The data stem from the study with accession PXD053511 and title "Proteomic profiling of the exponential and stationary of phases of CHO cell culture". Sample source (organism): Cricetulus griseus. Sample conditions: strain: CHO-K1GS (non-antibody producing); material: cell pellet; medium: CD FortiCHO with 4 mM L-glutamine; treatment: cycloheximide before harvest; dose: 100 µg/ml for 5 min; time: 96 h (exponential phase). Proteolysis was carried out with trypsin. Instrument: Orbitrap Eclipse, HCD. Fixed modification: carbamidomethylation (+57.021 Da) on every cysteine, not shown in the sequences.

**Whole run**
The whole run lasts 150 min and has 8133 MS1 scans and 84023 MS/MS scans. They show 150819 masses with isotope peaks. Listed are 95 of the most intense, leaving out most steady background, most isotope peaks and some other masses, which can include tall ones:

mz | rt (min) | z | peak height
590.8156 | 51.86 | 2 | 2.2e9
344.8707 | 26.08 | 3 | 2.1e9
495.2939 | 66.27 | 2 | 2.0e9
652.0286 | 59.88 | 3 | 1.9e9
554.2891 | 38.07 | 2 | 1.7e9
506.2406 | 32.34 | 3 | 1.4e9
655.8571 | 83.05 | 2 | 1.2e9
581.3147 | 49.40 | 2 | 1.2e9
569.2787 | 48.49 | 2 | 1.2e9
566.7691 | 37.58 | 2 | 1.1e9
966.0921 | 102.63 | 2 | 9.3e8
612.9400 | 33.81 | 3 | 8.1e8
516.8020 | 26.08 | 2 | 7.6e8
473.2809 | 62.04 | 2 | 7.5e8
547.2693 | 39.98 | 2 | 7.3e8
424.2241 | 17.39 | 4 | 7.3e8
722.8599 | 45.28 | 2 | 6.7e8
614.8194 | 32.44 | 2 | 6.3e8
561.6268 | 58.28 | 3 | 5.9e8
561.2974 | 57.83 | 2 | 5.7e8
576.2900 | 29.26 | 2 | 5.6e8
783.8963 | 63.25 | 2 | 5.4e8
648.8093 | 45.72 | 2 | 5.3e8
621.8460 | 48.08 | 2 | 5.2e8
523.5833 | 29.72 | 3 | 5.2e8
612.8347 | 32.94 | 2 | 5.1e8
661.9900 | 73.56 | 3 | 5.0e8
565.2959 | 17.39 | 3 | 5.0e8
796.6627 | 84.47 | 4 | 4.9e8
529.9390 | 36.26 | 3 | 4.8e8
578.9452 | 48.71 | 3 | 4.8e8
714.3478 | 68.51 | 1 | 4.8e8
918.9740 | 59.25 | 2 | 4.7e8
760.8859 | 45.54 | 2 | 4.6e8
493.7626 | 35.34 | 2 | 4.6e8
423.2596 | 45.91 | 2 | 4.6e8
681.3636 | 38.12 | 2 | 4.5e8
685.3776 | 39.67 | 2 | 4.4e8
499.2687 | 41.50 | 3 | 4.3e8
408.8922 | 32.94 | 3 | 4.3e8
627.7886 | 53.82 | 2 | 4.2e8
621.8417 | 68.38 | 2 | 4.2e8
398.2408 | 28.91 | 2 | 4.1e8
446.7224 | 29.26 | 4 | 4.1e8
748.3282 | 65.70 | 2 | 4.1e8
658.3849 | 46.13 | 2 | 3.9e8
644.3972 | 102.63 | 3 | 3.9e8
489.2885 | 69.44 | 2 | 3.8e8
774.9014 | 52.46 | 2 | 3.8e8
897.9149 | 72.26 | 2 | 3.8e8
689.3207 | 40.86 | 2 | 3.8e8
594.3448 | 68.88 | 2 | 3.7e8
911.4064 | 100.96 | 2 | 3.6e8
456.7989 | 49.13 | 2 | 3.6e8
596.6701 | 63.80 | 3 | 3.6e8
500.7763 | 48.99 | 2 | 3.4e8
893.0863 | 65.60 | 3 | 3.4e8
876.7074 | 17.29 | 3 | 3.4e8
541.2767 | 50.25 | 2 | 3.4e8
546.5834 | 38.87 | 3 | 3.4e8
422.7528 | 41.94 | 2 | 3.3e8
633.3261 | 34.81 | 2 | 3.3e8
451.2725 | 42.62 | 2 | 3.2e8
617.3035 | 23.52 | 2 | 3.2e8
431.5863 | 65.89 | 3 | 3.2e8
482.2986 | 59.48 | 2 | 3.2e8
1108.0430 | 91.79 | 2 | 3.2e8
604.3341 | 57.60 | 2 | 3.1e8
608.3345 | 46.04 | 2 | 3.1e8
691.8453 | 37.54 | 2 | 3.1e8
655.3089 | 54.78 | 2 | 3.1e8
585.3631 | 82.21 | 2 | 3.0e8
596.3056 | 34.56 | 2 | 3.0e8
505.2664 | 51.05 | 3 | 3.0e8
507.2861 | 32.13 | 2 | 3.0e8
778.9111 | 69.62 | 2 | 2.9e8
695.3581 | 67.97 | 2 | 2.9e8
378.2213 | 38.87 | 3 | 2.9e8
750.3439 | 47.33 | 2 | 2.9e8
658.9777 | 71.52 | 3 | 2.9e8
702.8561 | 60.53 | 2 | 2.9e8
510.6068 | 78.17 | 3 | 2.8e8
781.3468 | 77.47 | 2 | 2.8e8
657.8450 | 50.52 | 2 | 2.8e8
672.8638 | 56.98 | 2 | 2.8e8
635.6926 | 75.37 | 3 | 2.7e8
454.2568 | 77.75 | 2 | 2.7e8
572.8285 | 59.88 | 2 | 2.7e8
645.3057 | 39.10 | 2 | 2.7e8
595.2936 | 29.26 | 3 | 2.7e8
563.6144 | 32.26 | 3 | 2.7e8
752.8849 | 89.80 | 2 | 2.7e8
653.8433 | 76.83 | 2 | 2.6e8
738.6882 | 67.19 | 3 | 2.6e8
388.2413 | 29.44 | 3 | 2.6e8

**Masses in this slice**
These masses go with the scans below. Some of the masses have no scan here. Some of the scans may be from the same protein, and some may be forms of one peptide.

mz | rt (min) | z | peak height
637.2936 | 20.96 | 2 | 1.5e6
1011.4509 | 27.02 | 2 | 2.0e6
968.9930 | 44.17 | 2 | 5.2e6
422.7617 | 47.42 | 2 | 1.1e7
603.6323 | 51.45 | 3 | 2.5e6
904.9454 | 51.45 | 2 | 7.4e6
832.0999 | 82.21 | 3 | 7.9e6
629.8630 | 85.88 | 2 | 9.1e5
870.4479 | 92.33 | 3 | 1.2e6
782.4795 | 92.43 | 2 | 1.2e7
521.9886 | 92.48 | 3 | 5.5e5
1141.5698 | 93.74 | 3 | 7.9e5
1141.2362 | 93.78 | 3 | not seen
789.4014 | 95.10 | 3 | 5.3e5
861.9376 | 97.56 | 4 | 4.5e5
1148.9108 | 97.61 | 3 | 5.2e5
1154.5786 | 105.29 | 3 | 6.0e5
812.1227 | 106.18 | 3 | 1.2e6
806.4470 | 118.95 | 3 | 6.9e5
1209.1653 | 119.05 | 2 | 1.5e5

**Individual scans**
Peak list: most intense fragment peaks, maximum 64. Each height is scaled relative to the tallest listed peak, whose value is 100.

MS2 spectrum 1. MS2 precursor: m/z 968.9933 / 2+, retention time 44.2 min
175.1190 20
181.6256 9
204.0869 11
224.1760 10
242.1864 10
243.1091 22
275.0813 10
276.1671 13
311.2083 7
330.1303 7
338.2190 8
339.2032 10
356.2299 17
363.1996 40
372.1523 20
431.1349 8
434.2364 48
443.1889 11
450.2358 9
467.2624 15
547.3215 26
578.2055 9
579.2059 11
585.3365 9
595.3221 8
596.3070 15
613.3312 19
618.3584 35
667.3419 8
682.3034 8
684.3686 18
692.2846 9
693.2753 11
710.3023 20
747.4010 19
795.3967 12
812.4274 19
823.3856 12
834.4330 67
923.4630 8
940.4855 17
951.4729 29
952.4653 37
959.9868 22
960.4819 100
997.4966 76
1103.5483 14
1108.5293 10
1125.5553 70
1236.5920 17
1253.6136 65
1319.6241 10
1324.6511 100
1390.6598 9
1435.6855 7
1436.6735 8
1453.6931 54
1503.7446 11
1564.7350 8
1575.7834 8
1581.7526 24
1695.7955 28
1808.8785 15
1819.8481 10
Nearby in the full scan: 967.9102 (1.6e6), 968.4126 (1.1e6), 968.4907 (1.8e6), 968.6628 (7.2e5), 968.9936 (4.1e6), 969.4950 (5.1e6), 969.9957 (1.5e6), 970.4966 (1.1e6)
Potential peptides: {"KLNQEAQQYSEALASTR": "firm"}
Assignments: y1 (175.12) | y2 (276.17) | y3 (363.20) | y4 (434.24) | y5 (547.32) | y6 (618.36) | y7 (747.40) | y8 (834.43) | y9 (997.50) | y10 (1125.56) | y11 (1253.61) | y12 (1324.65) | y13 (1453.69) | y14 (1581.75) | y15 (1695.80) | y16 (1808.88) | b2 (242.19) | b3 (356.23) | b5 (613.33) | b6 (684.37) | b7 (812.43) | b8 (940.49) | b9 (1103.55) | b11 (1319.62) | b12 (1390.66) | b13 (1503.74) | y10-NH3 (1108.53) | y11-NH3 (1236.59) | y13-H2O (1435.69) | y13-NH3 (1436.67) | y14-NH3 (1564.74) | b2-H2O (224.18) | b3-H2O (338.22) | b3-NH3 (339.20) | b4-NH3 (467.26) | b5-H2O (595.32) | b5-NH3 (596.31) | b6-NH3 (667.34) | b7-NH3 (795.40) | b8-NH3 (923.46) | a5 (585.34) | precursor-H2O 2+ (959.99) | precursor-NH3 2+ (960.48) | int. NQ (243.11) | int. NQE (372.15) | int. NQEA (443.19)

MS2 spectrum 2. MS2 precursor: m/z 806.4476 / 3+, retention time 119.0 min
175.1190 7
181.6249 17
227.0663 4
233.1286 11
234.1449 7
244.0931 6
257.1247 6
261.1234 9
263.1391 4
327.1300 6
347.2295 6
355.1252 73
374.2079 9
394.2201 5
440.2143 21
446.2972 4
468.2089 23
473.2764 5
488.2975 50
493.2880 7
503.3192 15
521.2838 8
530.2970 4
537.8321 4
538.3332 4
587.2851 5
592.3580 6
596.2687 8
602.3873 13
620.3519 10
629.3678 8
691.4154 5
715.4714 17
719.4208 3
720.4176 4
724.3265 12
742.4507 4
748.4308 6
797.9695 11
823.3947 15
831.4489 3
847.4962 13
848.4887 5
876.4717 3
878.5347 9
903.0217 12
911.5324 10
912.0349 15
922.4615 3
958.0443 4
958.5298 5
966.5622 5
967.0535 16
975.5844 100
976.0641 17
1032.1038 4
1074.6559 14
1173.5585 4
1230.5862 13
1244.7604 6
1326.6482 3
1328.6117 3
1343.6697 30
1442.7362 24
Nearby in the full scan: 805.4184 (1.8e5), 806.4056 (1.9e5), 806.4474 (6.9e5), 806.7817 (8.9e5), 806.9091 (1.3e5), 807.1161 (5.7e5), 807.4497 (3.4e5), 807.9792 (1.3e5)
Potential peptides: {"[-17.0265]-QDQIQQVVNHGLVPYLVGVLSK": "firm"}
Assignments: y2 (234.14) | y3 (347.23) | y4 (446.30) | y5 (503.32) | y6 (602.39) | y7 (715.47) | y8 (878.53) | y9 (975.58) | y9 2+ (488.30) | y10 (1074.66) | y10 2+ (537.83) | y12 (1244.76) | y13 2+ (691.42) | y14 2+ (748.43) | y15 2+ (797.97) | y16 2+ (847.50) | y17 2+ (911.53) | y19 2+ (1032.10) | b2 (227.07) | b3 (355.13) | b4 (468.21) | b5 (596.27) | b6 (724.33) | b7 (823.39) | b8 (922.46) | b10 (1173.56) | b10 2+ (587.29) | b11 (1230.59) | b12 (1343.67) | b13 (1442.74) | y17-NH3 2+ (903.02) | y18-H2O 2+ (966.56) | y18-NH3 2+ (967.05) | b12-NH3 (1326.65) | a3 (327.13) | a4 (440.21) | int. PY-CO (233.13) | int. DQ (244.09) | int. QQ (257.12) | int. PY (261.12) | int. PYL (374.21) | int. LVPY (473.28) | int. PYLVG (530.30) | int. PYLVGV (629.37) | y10 2+ isotope (538.33) | y17 2+ isotope (912.03)

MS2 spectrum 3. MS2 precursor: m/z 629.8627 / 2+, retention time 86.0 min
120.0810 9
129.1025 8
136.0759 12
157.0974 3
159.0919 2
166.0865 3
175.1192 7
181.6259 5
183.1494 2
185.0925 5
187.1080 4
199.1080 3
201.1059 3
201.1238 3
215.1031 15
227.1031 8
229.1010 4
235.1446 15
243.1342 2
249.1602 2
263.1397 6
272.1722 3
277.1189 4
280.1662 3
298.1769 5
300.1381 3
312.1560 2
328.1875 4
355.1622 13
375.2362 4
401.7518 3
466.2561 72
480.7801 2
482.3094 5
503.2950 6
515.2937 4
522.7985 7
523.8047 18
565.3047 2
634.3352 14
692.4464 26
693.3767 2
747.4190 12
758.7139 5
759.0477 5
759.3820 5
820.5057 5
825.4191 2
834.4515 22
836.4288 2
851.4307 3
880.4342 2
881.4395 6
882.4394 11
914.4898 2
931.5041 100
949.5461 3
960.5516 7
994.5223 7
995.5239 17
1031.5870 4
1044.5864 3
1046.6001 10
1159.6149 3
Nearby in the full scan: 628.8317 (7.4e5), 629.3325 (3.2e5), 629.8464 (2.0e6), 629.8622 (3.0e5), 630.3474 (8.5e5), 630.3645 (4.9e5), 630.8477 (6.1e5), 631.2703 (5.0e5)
Potential peptides: {"[+42.0106]-AVPEQPLPLPR": "good"}
Assignments: y1 (175.12) | y2 (272.17) | y4 (482.31) | y6 (692.45) | y7 (820.51) | y8 (949.55) | y9 (1046.60) | y9 2+ (523.80) | y9-NH3 2+ (515.29)
Looks chimeric with: VDIPSLMQSIR (2+), giving b2 (215.10) | b3 (328.19) | y3 (375.24) | y4 (503.30) | y5 (634.34) | y6 (747.42) | y7 (834.45) | y8 (931.50) | y9 (1044.59) | y10 (1159.61)

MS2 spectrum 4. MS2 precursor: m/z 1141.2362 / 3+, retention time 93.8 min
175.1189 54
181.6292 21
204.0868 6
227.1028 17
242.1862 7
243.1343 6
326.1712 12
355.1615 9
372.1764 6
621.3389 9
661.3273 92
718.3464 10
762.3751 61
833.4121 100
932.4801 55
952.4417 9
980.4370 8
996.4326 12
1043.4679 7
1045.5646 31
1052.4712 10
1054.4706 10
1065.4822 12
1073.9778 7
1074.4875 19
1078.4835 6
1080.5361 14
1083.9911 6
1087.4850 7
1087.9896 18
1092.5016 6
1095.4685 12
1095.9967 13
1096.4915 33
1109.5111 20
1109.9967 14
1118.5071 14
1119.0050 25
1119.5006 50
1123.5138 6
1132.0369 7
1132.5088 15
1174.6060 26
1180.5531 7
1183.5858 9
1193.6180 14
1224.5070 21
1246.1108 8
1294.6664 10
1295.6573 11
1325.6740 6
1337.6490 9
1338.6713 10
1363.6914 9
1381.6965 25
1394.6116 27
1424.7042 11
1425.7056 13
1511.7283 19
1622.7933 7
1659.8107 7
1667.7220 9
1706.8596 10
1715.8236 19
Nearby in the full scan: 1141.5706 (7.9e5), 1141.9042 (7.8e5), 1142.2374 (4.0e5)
Potential peptides: {"LKPEQFSSYLTSPEVGFSSYELVATPSNTSR": "firm"}
Assignments: y1 (175.12) | y6 (661.33) | y7 (762.38) | y8 (833.41) | y9 (932.48) | y10 (1045.56) | y11 (1174.61) | y13 (1424.70) | y14 (1511.73) | y16 (1715.82) | b2 (242.19) | b9 (1080.54) | b10 (1193.62) | b11 (1294.67) | b12 (1381.70) | b15 (1706.86) | b12-H2O (1363.69) | b21-NH3 2+ (1180.55) | int. PE (227.10) | int. EL (243.13) | int. PEV (326.17) | int. PEQ (355.16) | y13 isotope (1425.71)

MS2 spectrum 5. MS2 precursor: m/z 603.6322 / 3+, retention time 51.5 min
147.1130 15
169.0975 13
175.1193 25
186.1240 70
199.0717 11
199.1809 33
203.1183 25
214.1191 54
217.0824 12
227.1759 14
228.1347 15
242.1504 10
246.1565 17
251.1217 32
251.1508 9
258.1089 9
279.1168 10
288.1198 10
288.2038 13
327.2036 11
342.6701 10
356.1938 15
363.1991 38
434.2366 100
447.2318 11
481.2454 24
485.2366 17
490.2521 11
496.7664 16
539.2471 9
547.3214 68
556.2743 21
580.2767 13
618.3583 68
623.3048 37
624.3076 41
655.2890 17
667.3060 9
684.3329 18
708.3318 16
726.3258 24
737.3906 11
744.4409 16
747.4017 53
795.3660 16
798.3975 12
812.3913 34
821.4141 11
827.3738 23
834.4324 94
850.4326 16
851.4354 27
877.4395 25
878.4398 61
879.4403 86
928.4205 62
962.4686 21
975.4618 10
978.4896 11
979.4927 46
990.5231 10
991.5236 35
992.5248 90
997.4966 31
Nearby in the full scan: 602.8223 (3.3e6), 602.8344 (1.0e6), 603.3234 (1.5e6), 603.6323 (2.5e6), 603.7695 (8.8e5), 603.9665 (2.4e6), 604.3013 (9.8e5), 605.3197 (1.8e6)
Compared with scan 1, the neutral mass is about 128.10 Da lighter. Recurring here: that scan's y1, y3, y4, y5, y6, y7, y8 and y9. Shifted by that mass: scan 1's b3 to 228.13 (b2 here), b5 to 485.24 (b4 here), b6 to 556.27 (b5 here), b7 to 684.33 (b6 here), b8 to 812.39 (b7 here).
Potential peptides: {"LNQEAQQYSEALASTR": "firm"}
Assignments: y1 (175.12) | y3 (363.20) | y4 (434.24) | y5 (547.32) | y6 (618.36) | y7 (747.40) | y8 (834.43) | y9 (997.50) | b2 (228.13) | b3 (356.19) | b4 (485.24) | b5 (556.27) | b6 (684.33) | b7 (812.39) | b8 (975.46) | y9-H2O (979.49) | y9-H2O 2+ (490.25) | b5-NH3 (539.25) | b6-NH3 (667.31) | b7-NH3 (795.37) | int. SEA (288.12)
Looks chimeric with: FMTTAMYDAR (2+), giving y2 (246.16) | b2 (279.12) | y5 (655.29) | y6 (726.33) | y7 (827.37) | y8 (928.42)

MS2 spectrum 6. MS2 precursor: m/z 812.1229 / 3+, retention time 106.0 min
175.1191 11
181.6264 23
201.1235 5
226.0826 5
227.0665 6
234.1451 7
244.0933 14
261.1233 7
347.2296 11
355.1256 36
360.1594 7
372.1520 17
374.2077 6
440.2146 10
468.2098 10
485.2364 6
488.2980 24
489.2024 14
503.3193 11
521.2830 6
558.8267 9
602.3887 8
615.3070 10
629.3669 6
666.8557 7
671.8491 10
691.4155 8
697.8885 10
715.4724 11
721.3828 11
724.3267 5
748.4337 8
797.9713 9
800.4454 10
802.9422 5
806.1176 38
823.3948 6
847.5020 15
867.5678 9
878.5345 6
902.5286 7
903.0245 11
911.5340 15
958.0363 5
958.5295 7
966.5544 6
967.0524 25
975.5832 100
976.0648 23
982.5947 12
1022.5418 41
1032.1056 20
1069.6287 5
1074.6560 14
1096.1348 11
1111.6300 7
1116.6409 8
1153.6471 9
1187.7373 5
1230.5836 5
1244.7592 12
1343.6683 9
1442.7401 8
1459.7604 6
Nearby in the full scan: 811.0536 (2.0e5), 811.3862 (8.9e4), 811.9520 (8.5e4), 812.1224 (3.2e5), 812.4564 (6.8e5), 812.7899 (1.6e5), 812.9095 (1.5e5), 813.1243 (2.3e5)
Compared with scan 2, the neutral mass is about 17.03 Da heavier. Shared peaks include that scan's y10, y12, y13 2+, y14 2+, y15 2+, y16 2+, y17 2+ and y19 2+. Moved by the same mass: scan 2's b2 to 244.09, b3 to 372.15, b4 to 485.24, b13 to 1459.76.
Potential peptides: {"QDQIQQVVNHGLVPYLVGVLSK": "firm"}
Assignments: y2 (234.15) | y3 (347.23) | y5 (503.32) | y6 (602.39) | y7 (715.47) | y8 (878.53) | y9 (975.58) | y9 2+ (488.30) | y10 (1074.66) | y11 (1187.74) | y12 (1244.76) | y13 2+ (691.42) | y14 2+ (748.43) | y15 2+ (797.97) | y16 2+ (847.50) | y17 2+ (911.53) | y19 2+ (1032.11) | y20 2+ (1096.13) | y21 2+ (1153.65) | b2 (244.09) | b3 (372.15) | b4 (485.24) | b13 (1459.76) | y17-H2O 2+ (902.53) | y17-NH3 2+ (903.02) | y18-H2O 2+ (966.55) | y18-NH3 2+ (967.05) | b2-H2O (226.08) | b2-NH3 (227.07) | b3-NH3 (355.13) | b4-NH3 (468.21) | b6-NH3 (724.33) | b7-NH3 (823.39) | b11-NH3 (1230.58) | b11-H2O 2+ (615.31) | b12-NH3 (1343.67) | b12-H2O 2+ (671.85) | b13-NH3 (1442.74) | b13-H2O 2+ (721.38) | precursor-H2O 3+ (806.12) | int. LS (201.12) | int. PY (261.12) | int. PYL (374.21) | int. PYLVGV (629.37)

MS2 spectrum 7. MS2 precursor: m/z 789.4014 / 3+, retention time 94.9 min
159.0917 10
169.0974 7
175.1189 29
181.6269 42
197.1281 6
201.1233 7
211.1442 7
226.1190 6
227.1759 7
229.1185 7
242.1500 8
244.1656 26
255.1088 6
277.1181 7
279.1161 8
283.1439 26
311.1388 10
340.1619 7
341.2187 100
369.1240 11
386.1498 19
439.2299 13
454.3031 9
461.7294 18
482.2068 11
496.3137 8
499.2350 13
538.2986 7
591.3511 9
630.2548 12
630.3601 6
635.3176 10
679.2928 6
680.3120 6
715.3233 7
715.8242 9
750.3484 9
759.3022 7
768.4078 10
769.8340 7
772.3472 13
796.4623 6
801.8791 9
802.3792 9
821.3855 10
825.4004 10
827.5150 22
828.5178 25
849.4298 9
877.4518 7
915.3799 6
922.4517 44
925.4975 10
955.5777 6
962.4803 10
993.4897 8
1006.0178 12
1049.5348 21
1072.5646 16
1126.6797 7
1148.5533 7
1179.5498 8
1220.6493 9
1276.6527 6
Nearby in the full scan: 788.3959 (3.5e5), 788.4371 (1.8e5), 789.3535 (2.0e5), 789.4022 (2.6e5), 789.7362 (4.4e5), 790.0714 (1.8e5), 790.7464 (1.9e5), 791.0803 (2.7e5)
Potential peptides: {"YFPAGNVVNQGFFEENVLPPK": "good"}
Assignments: y2 (244.17) | y3 (341.22) | y4 (454.30) | y7 (796.46) | y8 (925.50) | y9 (1072.56) | y11 (1276.65) | b2 (311.14) | b9 (962.48) | a2 (283.14) | int. PAG (226.12) | int. PAGN (340.16) | int. PAGNV (439.23) | int. PAGNVV (538.30)
Looks chimeric with: LLQQFTACLLDAAPPEEPEPK (3+), giving b2 (227.18) | b5 (630.36) | y7 (825.40) | y8 (922.45) | y9 (993.49) | y11 (1179.55)

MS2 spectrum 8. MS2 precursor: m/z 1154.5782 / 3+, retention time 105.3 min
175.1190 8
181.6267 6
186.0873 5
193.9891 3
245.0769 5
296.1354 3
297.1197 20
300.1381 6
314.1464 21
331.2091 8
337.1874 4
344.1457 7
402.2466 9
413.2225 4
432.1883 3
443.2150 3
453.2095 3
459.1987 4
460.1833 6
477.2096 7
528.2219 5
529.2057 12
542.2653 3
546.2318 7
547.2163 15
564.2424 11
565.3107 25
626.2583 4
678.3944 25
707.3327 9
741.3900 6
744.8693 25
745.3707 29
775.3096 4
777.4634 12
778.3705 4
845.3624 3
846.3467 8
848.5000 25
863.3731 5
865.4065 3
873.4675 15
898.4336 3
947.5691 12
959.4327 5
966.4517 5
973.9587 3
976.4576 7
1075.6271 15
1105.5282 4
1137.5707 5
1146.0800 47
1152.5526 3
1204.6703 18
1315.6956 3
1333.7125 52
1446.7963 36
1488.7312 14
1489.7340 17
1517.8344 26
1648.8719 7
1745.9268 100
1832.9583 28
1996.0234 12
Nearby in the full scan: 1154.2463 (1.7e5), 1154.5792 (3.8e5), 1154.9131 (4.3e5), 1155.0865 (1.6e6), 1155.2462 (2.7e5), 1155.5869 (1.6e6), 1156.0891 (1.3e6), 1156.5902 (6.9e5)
Potential peptides: {"DEVVSPLPSALQSFSGSLSAPPAASVTSAPSSSSSR selected as M+1": "good"}
Assignments: y1 (175.12) | y7 (707.33) | y8 (778.37) | y9 (865.41) | y10 (966.45) | y12 (1152.55) | y16 (1488.73) | y16 2+ (744.87) | b2 (245.08) | b3 (344.15) | b4 (443.22) | y16 2+ isotope (745.37) | y16 isotope (1489.73)

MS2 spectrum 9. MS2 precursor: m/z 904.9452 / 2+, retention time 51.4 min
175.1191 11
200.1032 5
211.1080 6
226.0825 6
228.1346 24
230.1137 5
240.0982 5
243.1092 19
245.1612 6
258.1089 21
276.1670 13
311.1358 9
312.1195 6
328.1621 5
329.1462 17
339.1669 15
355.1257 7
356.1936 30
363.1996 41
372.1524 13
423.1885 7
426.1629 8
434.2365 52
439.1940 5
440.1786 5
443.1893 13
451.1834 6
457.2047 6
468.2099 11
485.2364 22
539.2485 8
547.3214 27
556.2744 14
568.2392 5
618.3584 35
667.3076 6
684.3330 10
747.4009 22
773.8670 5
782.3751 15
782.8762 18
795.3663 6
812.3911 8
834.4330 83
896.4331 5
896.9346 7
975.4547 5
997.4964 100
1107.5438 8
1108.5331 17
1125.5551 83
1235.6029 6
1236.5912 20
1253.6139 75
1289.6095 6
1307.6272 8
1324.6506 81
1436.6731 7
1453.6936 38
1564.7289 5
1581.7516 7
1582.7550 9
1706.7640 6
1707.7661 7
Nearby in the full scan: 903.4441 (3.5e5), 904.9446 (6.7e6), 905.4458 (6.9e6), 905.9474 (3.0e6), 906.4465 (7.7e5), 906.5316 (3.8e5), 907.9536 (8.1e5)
Same neutral mass as scan 5, at another charge and at about the same time. Recurring here: scan 5's y1, y3, y4, y5, y6, y7, y8 and y9.
Potential peptides: {"LNQEAQQYSEALASTR": "firm"}
Assignments: y1 (175.12) | y2 (276.17) | y3 (363.20) | y4 (434.24) | y5 (547.32) | y6 (618.36) | y7 (747.40) | y8 (834.43) | y9 (997.50) | y10 (1125.56) | y11 (1253.61) | y12 (1324.65) | y13 (1453.69) | y14 (1581.75) | b2 (228.13) | b3 (356.19) | b4 (485.24) | b5 (556.27) | b6 (684.33) | b7 (812.39) | b8 (975.45) | y10-H2O (1107.54) | y10-NH3 (1108.53) | y11-H2O (1235.60) | y11-NH3 (1236.59) | y12-NH3 (1307.63) | y13-NH3 (1436.67) | y14-NH3 (1564.73) | y14-H2O 2+ (782.38) | b2-NH3 (211.11) | b3-NH3 (339.17) | b4-NH3 (468.21) | b5-NH3 (539.25) | b6-NH3 (667.31) | b7-NH3 (795.37) | precursor-NH3 2+ (896.43) | int. AQ (200.10) | int. QE-CO (230.11) | int. QE-H2O (240.10) | int. NQ (243.11) | int. QE (258.11) | int. QEA-H2O (311.14) | int. AQQ (328.16) | int. QEA (329.15) | int. NQE (372.15) | int. NQEA (443.19) | int. YSEA (451.18) | int. QEAQ (457.20) | y14-H2O 2+ isotope (782.88) | precursor-NH3 2+ isotope (896.93) | y14 isotope (1582.76)

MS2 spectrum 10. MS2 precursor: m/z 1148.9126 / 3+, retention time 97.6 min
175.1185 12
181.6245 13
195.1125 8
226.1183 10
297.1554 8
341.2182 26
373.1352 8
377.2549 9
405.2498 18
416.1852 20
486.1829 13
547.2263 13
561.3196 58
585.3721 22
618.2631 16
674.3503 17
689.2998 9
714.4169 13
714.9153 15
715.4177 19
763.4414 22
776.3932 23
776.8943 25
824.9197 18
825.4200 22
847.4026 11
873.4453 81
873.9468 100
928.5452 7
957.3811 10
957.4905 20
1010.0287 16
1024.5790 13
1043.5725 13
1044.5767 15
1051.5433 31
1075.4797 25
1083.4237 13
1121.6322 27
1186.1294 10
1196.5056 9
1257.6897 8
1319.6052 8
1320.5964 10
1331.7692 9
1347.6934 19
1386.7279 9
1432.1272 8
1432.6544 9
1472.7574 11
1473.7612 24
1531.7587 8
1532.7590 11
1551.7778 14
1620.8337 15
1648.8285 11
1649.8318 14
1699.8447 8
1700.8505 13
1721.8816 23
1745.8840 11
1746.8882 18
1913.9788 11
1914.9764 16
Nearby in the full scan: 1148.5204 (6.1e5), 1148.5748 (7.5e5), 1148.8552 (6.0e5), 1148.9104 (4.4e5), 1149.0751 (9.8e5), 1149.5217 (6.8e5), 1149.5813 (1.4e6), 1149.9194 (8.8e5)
Potential peptides: {"[+42.0106]-MIEMAAEKEPFLVPAPPPPLKDESGGGGGPEVR": "good"}
Assignments: y1 (175.12) | y16 (1551.78) | y16 2+ (776.39) | y17 (1648.83) | y17 2+ (824.92) | y18 (1745.88) | y18 2+ (873.45) | y20 (1913.98) | y20 2+ (957.49) | b3 (416.19) | b4 (547.23) | b5 (618.26) | b6 (689.30) | b9 (1075.48) | b11 (1319.61) | b13 (1531.76) | b15 (1699.84) | int. PPPL (405.25) | y16 2+ isotope (776.89) | y17 2+ isotope (825.42) | y18 2+ isotope (873.95) | b13 isotope (1532.76) | y17 isotope (1649.83) | b15 isotope (1700.85) | y18 isotope (1746.89) | y20 isotope (1914.98)
Looks chimeric with: YDPSLTFSENVDLTEPIISR (2+), giving y5 (585.37) | y6 (714.42) | y8 (928.55) | y9 (1043.57) | y13 (1472.76)

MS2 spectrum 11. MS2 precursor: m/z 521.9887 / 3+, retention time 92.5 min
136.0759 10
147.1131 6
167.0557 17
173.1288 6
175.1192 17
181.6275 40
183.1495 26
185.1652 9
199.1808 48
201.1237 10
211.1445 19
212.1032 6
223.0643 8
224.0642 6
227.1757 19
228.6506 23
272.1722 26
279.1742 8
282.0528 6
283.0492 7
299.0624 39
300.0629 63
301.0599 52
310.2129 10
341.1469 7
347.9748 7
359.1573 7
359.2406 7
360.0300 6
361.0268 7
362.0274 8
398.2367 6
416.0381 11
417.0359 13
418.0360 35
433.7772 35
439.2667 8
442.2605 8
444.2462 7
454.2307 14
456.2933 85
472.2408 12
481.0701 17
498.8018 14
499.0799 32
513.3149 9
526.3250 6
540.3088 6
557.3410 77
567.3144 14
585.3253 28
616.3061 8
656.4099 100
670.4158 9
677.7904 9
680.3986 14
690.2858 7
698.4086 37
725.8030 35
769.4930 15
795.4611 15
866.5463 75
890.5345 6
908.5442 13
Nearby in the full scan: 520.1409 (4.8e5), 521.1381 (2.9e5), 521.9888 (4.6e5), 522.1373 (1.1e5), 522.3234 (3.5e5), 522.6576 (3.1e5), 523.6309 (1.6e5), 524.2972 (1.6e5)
Potential peptides: {"LLGATELPIVTPALR": "firm"}
Assignments: y1 (175.12) | y3 (359.24) | y4 (456.29) | y4 2+ (228.65) | y5 (557.34) | y5 2+ (279.17) | y6 (656.41) | y7 (769.49) | y8 (866.55) | y8 2+ (433.78) | b2 (227.18) | b6 (585.33) | b7 (698.41) | b8 (795.46) | b9 (908.54) | y4-NH3 (439.27) | b6-H2O (567.31) | b7-H2O (680.40) | b9-H2O (890.53) | a2 (199.18) | a7 (670.42) | int. VT-CO (173.13) | int. LP-CO (183.15) | int. VT (201.12) | int. LP (211.14) | int. PIV (310.21) | int. GATE (359.16)

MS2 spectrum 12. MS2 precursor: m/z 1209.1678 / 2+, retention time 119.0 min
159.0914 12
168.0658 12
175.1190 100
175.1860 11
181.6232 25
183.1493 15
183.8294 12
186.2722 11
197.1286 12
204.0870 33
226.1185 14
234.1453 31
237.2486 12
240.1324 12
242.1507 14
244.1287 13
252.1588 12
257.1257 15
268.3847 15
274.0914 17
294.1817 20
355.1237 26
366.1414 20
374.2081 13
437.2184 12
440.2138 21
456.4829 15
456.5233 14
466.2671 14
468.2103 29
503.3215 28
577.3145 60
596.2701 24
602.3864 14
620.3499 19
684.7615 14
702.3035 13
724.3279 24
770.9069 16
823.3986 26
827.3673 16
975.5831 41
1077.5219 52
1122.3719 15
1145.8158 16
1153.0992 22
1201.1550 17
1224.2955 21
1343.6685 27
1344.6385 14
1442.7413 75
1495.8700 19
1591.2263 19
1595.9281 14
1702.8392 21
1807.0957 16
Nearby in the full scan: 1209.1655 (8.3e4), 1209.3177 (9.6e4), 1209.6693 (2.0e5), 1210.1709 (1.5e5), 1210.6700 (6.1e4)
Same neutral mass as scan 2, in a different charge state and at about the same time. Shared peaks include scan 2's b6, b7, b12, b13, y2, y5, y6 and y9.
Potential peptides: {"[-17.0265]-QDQIQQVVNHGLVPYLVGVLSK": "firm"}
Assignments: y2 (234.15) | y5 (503.32) | y6 (602.39) | y9 (975.58) | y14 (1495.87) | b3 (355.12) | b4 (468.21) | b5 (596.27) | b6 (724.33) | b7 (823.40) | b12 (1343.67) | b13 (1442.74) | b15 (1702.84) | a4 (440.21) | int. PYL (374.21)

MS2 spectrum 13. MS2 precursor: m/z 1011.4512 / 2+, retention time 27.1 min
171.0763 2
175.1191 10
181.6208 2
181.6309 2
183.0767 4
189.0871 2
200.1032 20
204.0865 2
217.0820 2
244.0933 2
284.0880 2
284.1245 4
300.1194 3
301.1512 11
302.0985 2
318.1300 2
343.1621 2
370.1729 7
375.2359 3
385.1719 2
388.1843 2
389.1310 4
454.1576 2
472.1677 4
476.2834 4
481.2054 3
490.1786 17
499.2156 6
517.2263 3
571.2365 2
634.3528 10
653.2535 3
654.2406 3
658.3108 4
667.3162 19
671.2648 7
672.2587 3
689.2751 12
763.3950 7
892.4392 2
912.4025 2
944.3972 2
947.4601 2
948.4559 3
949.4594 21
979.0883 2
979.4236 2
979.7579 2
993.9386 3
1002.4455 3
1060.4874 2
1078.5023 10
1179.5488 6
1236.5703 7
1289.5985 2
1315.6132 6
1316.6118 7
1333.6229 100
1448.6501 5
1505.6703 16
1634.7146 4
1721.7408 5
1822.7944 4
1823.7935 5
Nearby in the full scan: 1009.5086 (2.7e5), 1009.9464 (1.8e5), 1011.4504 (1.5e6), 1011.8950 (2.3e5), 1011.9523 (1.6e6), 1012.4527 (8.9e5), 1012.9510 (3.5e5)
Potential peptides: {"AQTSEGDPGTEGEEGTTTVR": "firm"}
Assignments: y1 (175.12) | y3 (375.24) | y4 (476.28) | y6 (634.35) | y7 (763.40) | y8 (892.44) | y9 (949.46) | y10 (1078.50) | y11 (1179.55) | y12 (1236.57) | y13 (1333.62) | y13 2+ (667.32) | y14 (1448.65) | y15 (1505.67) | y16 (1634.71) | y17 (1721.74) | y18 (1822.79) | b2 (200.10) | b3 (301.15) | b4 (388.18) | b5 (517.23) | b7 (689.28) | b10 (944.40) | y10-H2O (1060.49) | y13-H2O (1315.61) | y13-H2O 2+ (658.31) | b2-NH3 (183.08) | b3-NH3 (284.12) | b4-H2O (370.17) | b5-H2O (499.22) | b7-H2O (671.26) | precursor-H2O 2+ (1002.45) | int. TS-H2O (171.08) | int. TS (189.09) | int. SE (217.08) | int. EGD-H2O (284.09) | int. TSE-H2O (300.12) | int. EGD (302.10) | int. TSE (318.13) | int. PGTE (385.17) | int. SEGD (389.13) | int. PGTEGE (571.24) | y13-H2O isotope (1316.61) | y18 isotope (1823.79)

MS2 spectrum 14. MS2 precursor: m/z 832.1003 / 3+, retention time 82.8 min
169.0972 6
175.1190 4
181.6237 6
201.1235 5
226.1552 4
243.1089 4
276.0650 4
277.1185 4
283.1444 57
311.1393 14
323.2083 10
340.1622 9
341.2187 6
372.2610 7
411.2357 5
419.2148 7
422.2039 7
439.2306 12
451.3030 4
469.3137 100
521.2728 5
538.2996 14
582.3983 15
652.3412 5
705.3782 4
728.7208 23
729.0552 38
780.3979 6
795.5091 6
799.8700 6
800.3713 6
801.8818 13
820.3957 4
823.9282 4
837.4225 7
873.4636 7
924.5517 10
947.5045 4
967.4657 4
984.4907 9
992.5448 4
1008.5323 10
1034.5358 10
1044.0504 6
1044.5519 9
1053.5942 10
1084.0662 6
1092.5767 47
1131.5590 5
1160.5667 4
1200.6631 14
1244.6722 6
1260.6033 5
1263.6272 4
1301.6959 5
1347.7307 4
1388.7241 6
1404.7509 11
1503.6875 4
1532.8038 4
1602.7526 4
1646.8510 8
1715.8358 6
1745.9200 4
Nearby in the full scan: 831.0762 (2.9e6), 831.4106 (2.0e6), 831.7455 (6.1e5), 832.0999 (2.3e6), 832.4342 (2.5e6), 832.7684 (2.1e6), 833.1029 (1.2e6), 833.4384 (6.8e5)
Compared with scan 7, the neutral mass is about 128.10 Da heavier. Shared peaks include scan 7's b2. Shifted by that mass: that scan's y2 to 372.26 (y3 here), y3 to 469.31 (y4 here), y4 to 582.40 (y5 here), y7 to 924.55 (y8 here), y8 to 1053.59 (y9 here).
Potential peptides: {"YFPAGNVVNQGFFEENVLPPKK": "firm"}
Assignments: y3 (372.26) | y4 (469.31) | y5 (582.40) | y7 (795.51) | y8 (924.55) | y9 (1053.59) | y10 (1200.66) | y11 (1347.73) | y12 (1404.75) | y13 (1532.80) | y14 (1646.85) | y14 2+ (823.93) | y15 (1745.92) | y15 2+ (873.46) | y18 2+ (1008.53) | y19 2+ (1044.05) | y20 2+ (1092.58) | y20 3+ (728.72) | b2 (311.14) | y4-H2O (451.30) | y20-NH3 2+ (1084.07) | a2 (283.14) | int. PA (169.10) | int. PK (226.16) | int. NQ (243.11) | int. FE (277.12) | int. PPK (323.21) | int. PAGN (340.16) | int. PAGNV (439.23) | int. PAGNVV (538.30) | y20 3+ isotope (729.06) | y19 2+ isotope (1044.55)
Looks chimeric with: DCSGPLSELTELNTK (2+), giving b2 (276.07) | y6 (705.38) | y8 (947.50) | y9 (1034.54) | y11 (1244.67) | y12 (1301.70) | y13 (1388.72)

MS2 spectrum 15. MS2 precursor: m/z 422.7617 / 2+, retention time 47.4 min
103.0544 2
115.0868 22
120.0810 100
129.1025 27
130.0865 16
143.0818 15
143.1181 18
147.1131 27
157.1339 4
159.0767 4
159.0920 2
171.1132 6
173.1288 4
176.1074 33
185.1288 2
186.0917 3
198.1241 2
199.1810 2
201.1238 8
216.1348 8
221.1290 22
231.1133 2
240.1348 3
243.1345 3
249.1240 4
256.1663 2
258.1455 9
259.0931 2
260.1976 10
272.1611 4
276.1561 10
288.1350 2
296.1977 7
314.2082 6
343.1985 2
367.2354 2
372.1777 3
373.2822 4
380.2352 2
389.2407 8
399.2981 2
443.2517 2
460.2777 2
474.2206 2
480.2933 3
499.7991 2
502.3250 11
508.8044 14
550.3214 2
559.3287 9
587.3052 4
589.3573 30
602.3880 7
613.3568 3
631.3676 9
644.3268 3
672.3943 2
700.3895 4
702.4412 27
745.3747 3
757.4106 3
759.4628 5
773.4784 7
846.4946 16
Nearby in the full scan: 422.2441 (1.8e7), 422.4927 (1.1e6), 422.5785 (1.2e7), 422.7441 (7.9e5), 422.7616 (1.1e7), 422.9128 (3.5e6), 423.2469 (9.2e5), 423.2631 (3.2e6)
Potential peptides: {"AALSLIEK": "firm"}
Assignments: y1 (147.11) | y2 (276.16) | y3 (389.24) | y4 (502.33) | y5 (589.36) | y6 (702.44) | y7 (773.48) | b2 (143.08) | b3 (256.17) | b4 (343.20) | y1-H2O (129.10) | y1-NH3 (130.09) | y2-H2O (258.15) | a2 (115.09) | int. ALS (272.16) | int. LSL-H2O (296.20) | int. LSL (314.21) | int. SLIE (443.25)
Looks chimeric with: FTGLSKEELLK (3+), giving b2 (249.12) | y2 (260.20) | y3 (373.28) | y5 (631.37) | y6 (759.46) | y7 (846.49)

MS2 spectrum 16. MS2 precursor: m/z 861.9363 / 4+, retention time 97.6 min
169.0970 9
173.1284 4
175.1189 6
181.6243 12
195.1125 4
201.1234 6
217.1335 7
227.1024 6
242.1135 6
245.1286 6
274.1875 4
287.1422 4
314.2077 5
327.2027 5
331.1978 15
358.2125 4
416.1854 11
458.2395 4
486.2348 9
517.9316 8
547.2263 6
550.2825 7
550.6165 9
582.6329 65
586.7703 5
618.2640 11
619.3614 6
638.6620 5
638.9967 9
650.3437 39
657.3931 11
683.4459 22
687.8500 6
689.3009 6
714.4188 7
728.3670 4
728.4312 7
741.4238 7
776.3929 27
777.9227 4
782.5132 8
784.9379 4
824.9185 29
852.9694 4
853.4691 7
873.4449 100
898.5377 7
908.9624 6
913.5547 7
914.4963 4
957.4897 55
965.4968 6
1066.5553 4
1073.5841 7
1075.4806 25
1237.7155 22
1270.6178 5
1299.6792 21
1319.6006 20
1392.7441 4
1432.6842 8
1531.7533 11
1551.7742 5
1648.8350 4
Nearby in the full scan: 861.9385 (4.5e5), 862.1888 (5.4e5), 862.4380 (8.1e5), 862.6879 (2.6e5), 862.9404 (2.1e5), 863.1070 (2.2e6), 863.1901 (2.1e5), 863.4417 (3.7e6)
Same neutral mass as scan 10, at another charge and at about the same time. Shared peaks include scan 10's b13, y1, y16, y16 2+, y17, y17 2+, y18 2+ and y20 2+.
Potential peptides: {"[+42.0106]-MIEMAAEKEPFLVPAPPPPLKDESGGGGGPEVR": "firm"}
Assignments: y1 (175.12) | y2 (274.19) | y8 (728.37) | y16 (1551.77) | y16 2+ (776.39) | y16 3+ (517.93) | y17 (1648.84) | y17 2+ (824.92) | y17 3+ (550.28) | y18 2+ (873.44) | y18 3+ (582.63) | y19 2+ (908.96) | y20 2+ (957.49) | y20 3+ (638.66) | b2 (287.14) | b3 (416.19) | b4 (547.23) | b5 (618.26) | b6 (689.30) | b9 (1075.48) | b10 2+ (586.77) | b11 (1319.60) | b12 (1432.68) | b13 (1531.75) | int. PA (169.10) | int. PP (195.11) | int. PF-CO (217.13) | int. EP (227.10) | int. PF (245.13) | int. PFL (358.21) | y17 3+ isotope (550.62) | y20 3+ isotope (639.00)

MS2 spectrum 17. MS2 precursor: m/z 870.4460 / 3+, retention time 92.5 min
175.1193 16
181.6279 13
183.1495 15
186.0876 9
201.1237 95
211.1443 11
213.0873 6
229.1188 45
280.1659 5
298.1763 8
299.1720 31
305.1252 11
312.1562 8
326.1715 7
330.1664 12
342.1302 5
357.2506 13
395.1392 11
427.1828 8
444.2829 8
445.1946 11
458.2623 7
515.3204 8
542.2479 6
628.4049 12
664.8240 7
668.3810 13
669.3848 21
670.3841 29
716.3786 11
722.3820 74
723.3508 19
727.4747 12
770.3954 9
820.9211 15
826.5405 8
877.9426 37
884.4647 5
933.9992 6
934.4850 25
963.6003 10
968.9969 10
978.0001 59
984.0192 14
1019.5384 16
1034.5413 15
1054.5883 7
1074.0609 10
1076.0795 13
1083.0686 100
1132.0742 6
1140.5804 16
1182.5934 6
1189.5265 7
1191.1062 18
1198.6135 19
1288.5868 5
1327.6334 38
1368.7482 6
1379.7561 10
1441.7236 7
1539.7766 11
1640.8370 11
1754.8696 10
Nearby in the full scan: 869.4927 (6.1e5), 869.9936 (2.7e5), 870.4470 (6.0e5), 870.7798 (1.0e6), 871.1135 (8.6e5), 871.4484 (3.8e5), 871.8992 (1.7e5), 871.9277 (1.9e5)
Potential peptides: {"DITDPLSLNTCTDEAHVVLASPLK": "firm"}
Assignments: y3 (357.25) | y4 (444.28) | y5 (515.32) | y6 (628.40) | y7 (727.47) | y8 (826.54) | y9 (963.60) | y13 (1379.76) | y14 (1539.78) | y14 2+ (770.40) | y15 (1640.84) | y15 2+ (820.92) | y16 (1754.87) | y16 2+ (877.94) | y17 2+ (934.49) | y18 2+ (978.00) | y19 2+ (1034.54) | y20 2+ (1083.07) | y21 2+ (1140.58) | y22 2+ (1191.11) | b2 (229.12) | b3 (330.17) | b4 (445.19) | b5 (542.25) | y18-H2O 2+ (969.00) | y20-H2O 2+ (1074.06) | y21-NH3 2+ (1132.07) | y22-NH3 2+ (1182.59) | b3-H2O (312.16) | b4-H2O (427.18) | a2 (201.12) | int. PL-CO (183.15) | int. PL (211.14) | int. DP (213.09) | int. PLS-H2O (280.17) | int. PLS (298.18) | int. DPL (326.17)

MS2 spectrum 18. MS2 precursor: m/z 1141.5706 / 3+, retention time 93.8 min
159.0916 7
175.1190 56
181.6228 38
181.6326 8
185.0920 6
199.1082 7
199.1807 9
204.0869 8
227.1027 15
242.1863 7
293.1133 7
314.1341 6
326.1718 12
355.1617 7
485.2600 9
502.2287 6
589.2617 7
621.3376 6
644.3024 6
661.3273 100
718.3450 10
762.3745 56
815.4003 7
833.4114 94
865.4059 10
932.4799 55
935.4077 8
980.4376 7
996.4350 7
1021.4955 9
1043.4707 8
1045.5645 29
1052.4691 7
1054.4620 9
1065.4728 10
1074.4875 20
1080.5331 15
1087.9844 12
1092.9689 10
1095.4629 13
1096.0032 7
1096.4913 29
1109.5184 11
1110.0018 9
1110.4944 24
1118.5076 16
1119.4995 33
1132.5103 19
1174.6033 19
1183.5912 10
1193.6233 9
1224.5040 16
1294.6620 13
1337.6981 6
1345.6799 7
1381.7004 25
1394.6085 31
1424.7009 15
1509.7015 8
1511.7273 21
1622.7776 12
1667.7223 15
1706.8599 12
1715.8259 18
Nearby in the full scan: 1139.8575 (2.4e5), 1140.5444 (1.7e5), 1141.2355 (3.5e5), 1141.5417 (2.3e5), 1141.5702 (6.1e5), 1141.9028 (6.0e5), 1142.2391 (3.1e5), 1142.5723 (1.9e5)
Potential peptides: {"LKPEQFSSYLTSPEVGFSSYELVATPSNTSR selected as M+1": "firm"}
Assignments: y1 (175.12) | y6 (661.33) | y7 (762.37) | y8 (833.41) | y9 (932.48) | y10 (1045.56) | y11 (1174.60) | y13 (1424.70) | y14 (1511.73) | y16 (1715.83) | b2 (242.19) | b9 (1080.53) | b10 (1193.62) | b11 (1294.66) | b12 (1381.70) | b15 (1706.86) | y6-NH3 (644.30) | y8-H2O (815.40) | int. SP (185.09) | int. TP (199.11) | int. PE (227.10) | int. YE (293.11) | int. SPE (314.13) | int. PEV (326.17) | int. PEQ (355.16) | int. PEQF (502.23) | int. PEQFS (589.26)

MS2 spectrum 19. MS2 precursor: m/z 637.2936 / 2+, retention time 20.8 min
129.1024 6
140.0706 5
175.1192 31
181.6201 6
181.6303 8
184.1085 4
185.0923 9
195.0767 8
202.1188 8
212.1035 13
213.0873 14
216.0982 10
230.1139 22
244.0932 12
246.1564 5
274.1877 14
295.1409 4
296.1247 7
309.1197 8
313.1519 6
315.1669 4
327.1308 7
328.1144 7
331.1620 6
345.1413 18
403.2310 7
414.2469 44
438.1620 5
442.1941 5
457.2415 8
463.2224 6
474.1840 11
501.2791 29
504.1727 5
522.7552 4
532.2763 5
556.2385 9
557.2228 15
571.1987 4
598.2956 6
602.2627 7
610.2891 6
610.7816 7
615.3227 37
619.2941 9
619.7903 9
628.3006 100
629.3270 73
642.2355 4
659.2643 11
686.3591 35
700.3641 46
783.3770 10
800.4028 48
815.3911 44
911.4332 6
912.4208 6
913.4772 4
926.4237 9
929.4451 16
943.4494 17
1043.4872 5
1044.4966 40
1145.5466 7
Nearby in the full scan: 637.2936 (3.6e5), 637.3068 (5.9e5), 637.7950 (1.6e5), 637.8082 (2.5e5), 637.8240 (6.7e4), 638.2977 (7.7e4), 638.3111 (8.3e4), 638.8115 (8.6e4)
Potential peptides: {"[+42.0106]-STNENANSPAAR": "firm"}
Assignments: y1 (175.12) | y2 (246.16) | y4 (414.25) | y5 (501.28) | y6 (615.32) | y7 (686.36) | y8 (800.40) | y9 (929.45) | y10 (1043.49) | b3 (345.14) | b4 (474.18) | b6 (659.26) | y6-NH3 (598.30) | y8-NH3 (783.38) | y9-H2O (911.43) | y9-NH3 (912.42) | b2-H2O (213.09) | b3-H2O (327.13) | b3-NH3 (328.11) | b5-NH3 (571.20) | b6-NH3 (642.24)
Looks chimeric with: QTTQDAPEEVR (2+), giving b2 (230.11) | y2 (274.19) | b3 (331.16) | y3 (403.23) | y4 (532.28) | y5 (629.33) | y6 (700.36) | y7 (815.39) | y8 (943.45) | y9 (1044.50) | y10 (1145.55)

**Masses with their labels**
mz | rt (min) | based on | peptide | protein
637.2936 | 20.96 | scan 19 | [+42.0106]-STNENANSPAAR | Kpna2
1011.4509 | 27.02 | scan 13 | AQTSEGDPGTEGEEGTTTVR | Mepce
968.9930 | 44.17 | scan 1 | KLNQEAQQYSEALASTR | Golgi-associated plant pathogenesis-related protein 1 (A0A061IBY9)
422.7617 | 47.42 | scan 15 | AALSLIEK | Kpna2
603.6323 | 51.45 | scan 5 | LNQEAQQYSEALASTR | Golgi-associated plant pathogenesis-related protein 1 (A0A061IBY9)
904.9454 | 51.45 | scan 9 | LNQEAQQYSEALASTR | Golgi-associated plant pathogenesis-related protein 1 (A0A061IBY9)
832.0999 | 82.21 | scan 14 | YFPAGNVVNQGFFEENVLPPKK | Golgi-associated plant pathogenesis-related protein 1 (A0A061IBY9)
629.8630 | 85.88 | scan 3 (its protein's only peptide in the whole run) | [+42.0106]-AVPEQPLPLPR | Rnpc3 (rests on one peptide)
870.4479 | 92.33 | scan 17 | DITDPLSLNTCTDEAHVVLASPLK | Mepce
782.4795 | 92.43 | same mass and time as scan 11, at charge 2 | LLGATELPIVTPALR | Kpna2
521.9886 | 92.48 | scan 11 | LLGATELPIVTPALR | Kpna2
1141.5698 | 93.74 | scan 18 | LKPEQFSSYLTSPEVGFSSYELVATPSNTSR selected as M+1 | Mepce
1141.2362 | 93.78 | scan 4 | LKPEQFSSYLTSPEVGFSSYELVATPSNTSR | Mepce
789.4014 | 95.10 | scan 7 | YFPAGNVVNQGFFEENVLPPK | Golgi-associated plant pathogenesis-related protein 1 (A0A061IBY9)
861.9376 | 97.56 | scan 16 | [+42.0106]-MIEMAAEKEPFLVPAPPPPLKDESGGGGGPEVR | Mepce
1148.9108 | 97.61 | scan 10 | [+42.0106]-MIEMAAEKEPFLVPAPPPPLKDESGGGGGPEVR | Mepce
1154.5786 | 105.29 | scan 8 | DEVVSPLPSALQSFSGSLSAPPAASVTSAPSSSSSR selected as M+1 | Mepce
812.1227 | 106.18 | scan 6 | QDQIQQVVNHGLVPYLVGVLSK | Kpna2
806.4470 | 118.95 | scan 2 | [-17.0265]-QDQIQQVVNHGLVPYLVGVLSK | Kpna2
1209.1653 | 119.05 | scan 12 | [-17.0265]-QDQIQQVVNHGLVPYLVGVLSK | Kpna2

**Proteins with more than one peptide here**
- Scans 1, 5, 7, 9 and 14: 4 peptides of Golgi-associated plant pathogenesis-related protein 1 (H671_2g7362, A0A061IBY9). These scans cover residues 61-77 and 160-181 of its 181 residues.
- Scans 2, 6, 11, 12, 15 and 19: 4 peptides of Importin subunit alpha (Kpna2, G3HCT1). These scans cover residues 2-13, 301-315, 367-388 and 487-494 of its 529 residues.
- Scans 4, 8, 10, 13, 16, 17 and 18: 5 peptides of RNA methyltransferase (Mepce, A0A3L7HLY4). These scans cover residues 1-33, 209-232, 305-340, 476-495 and 619-649 of its 666 residues.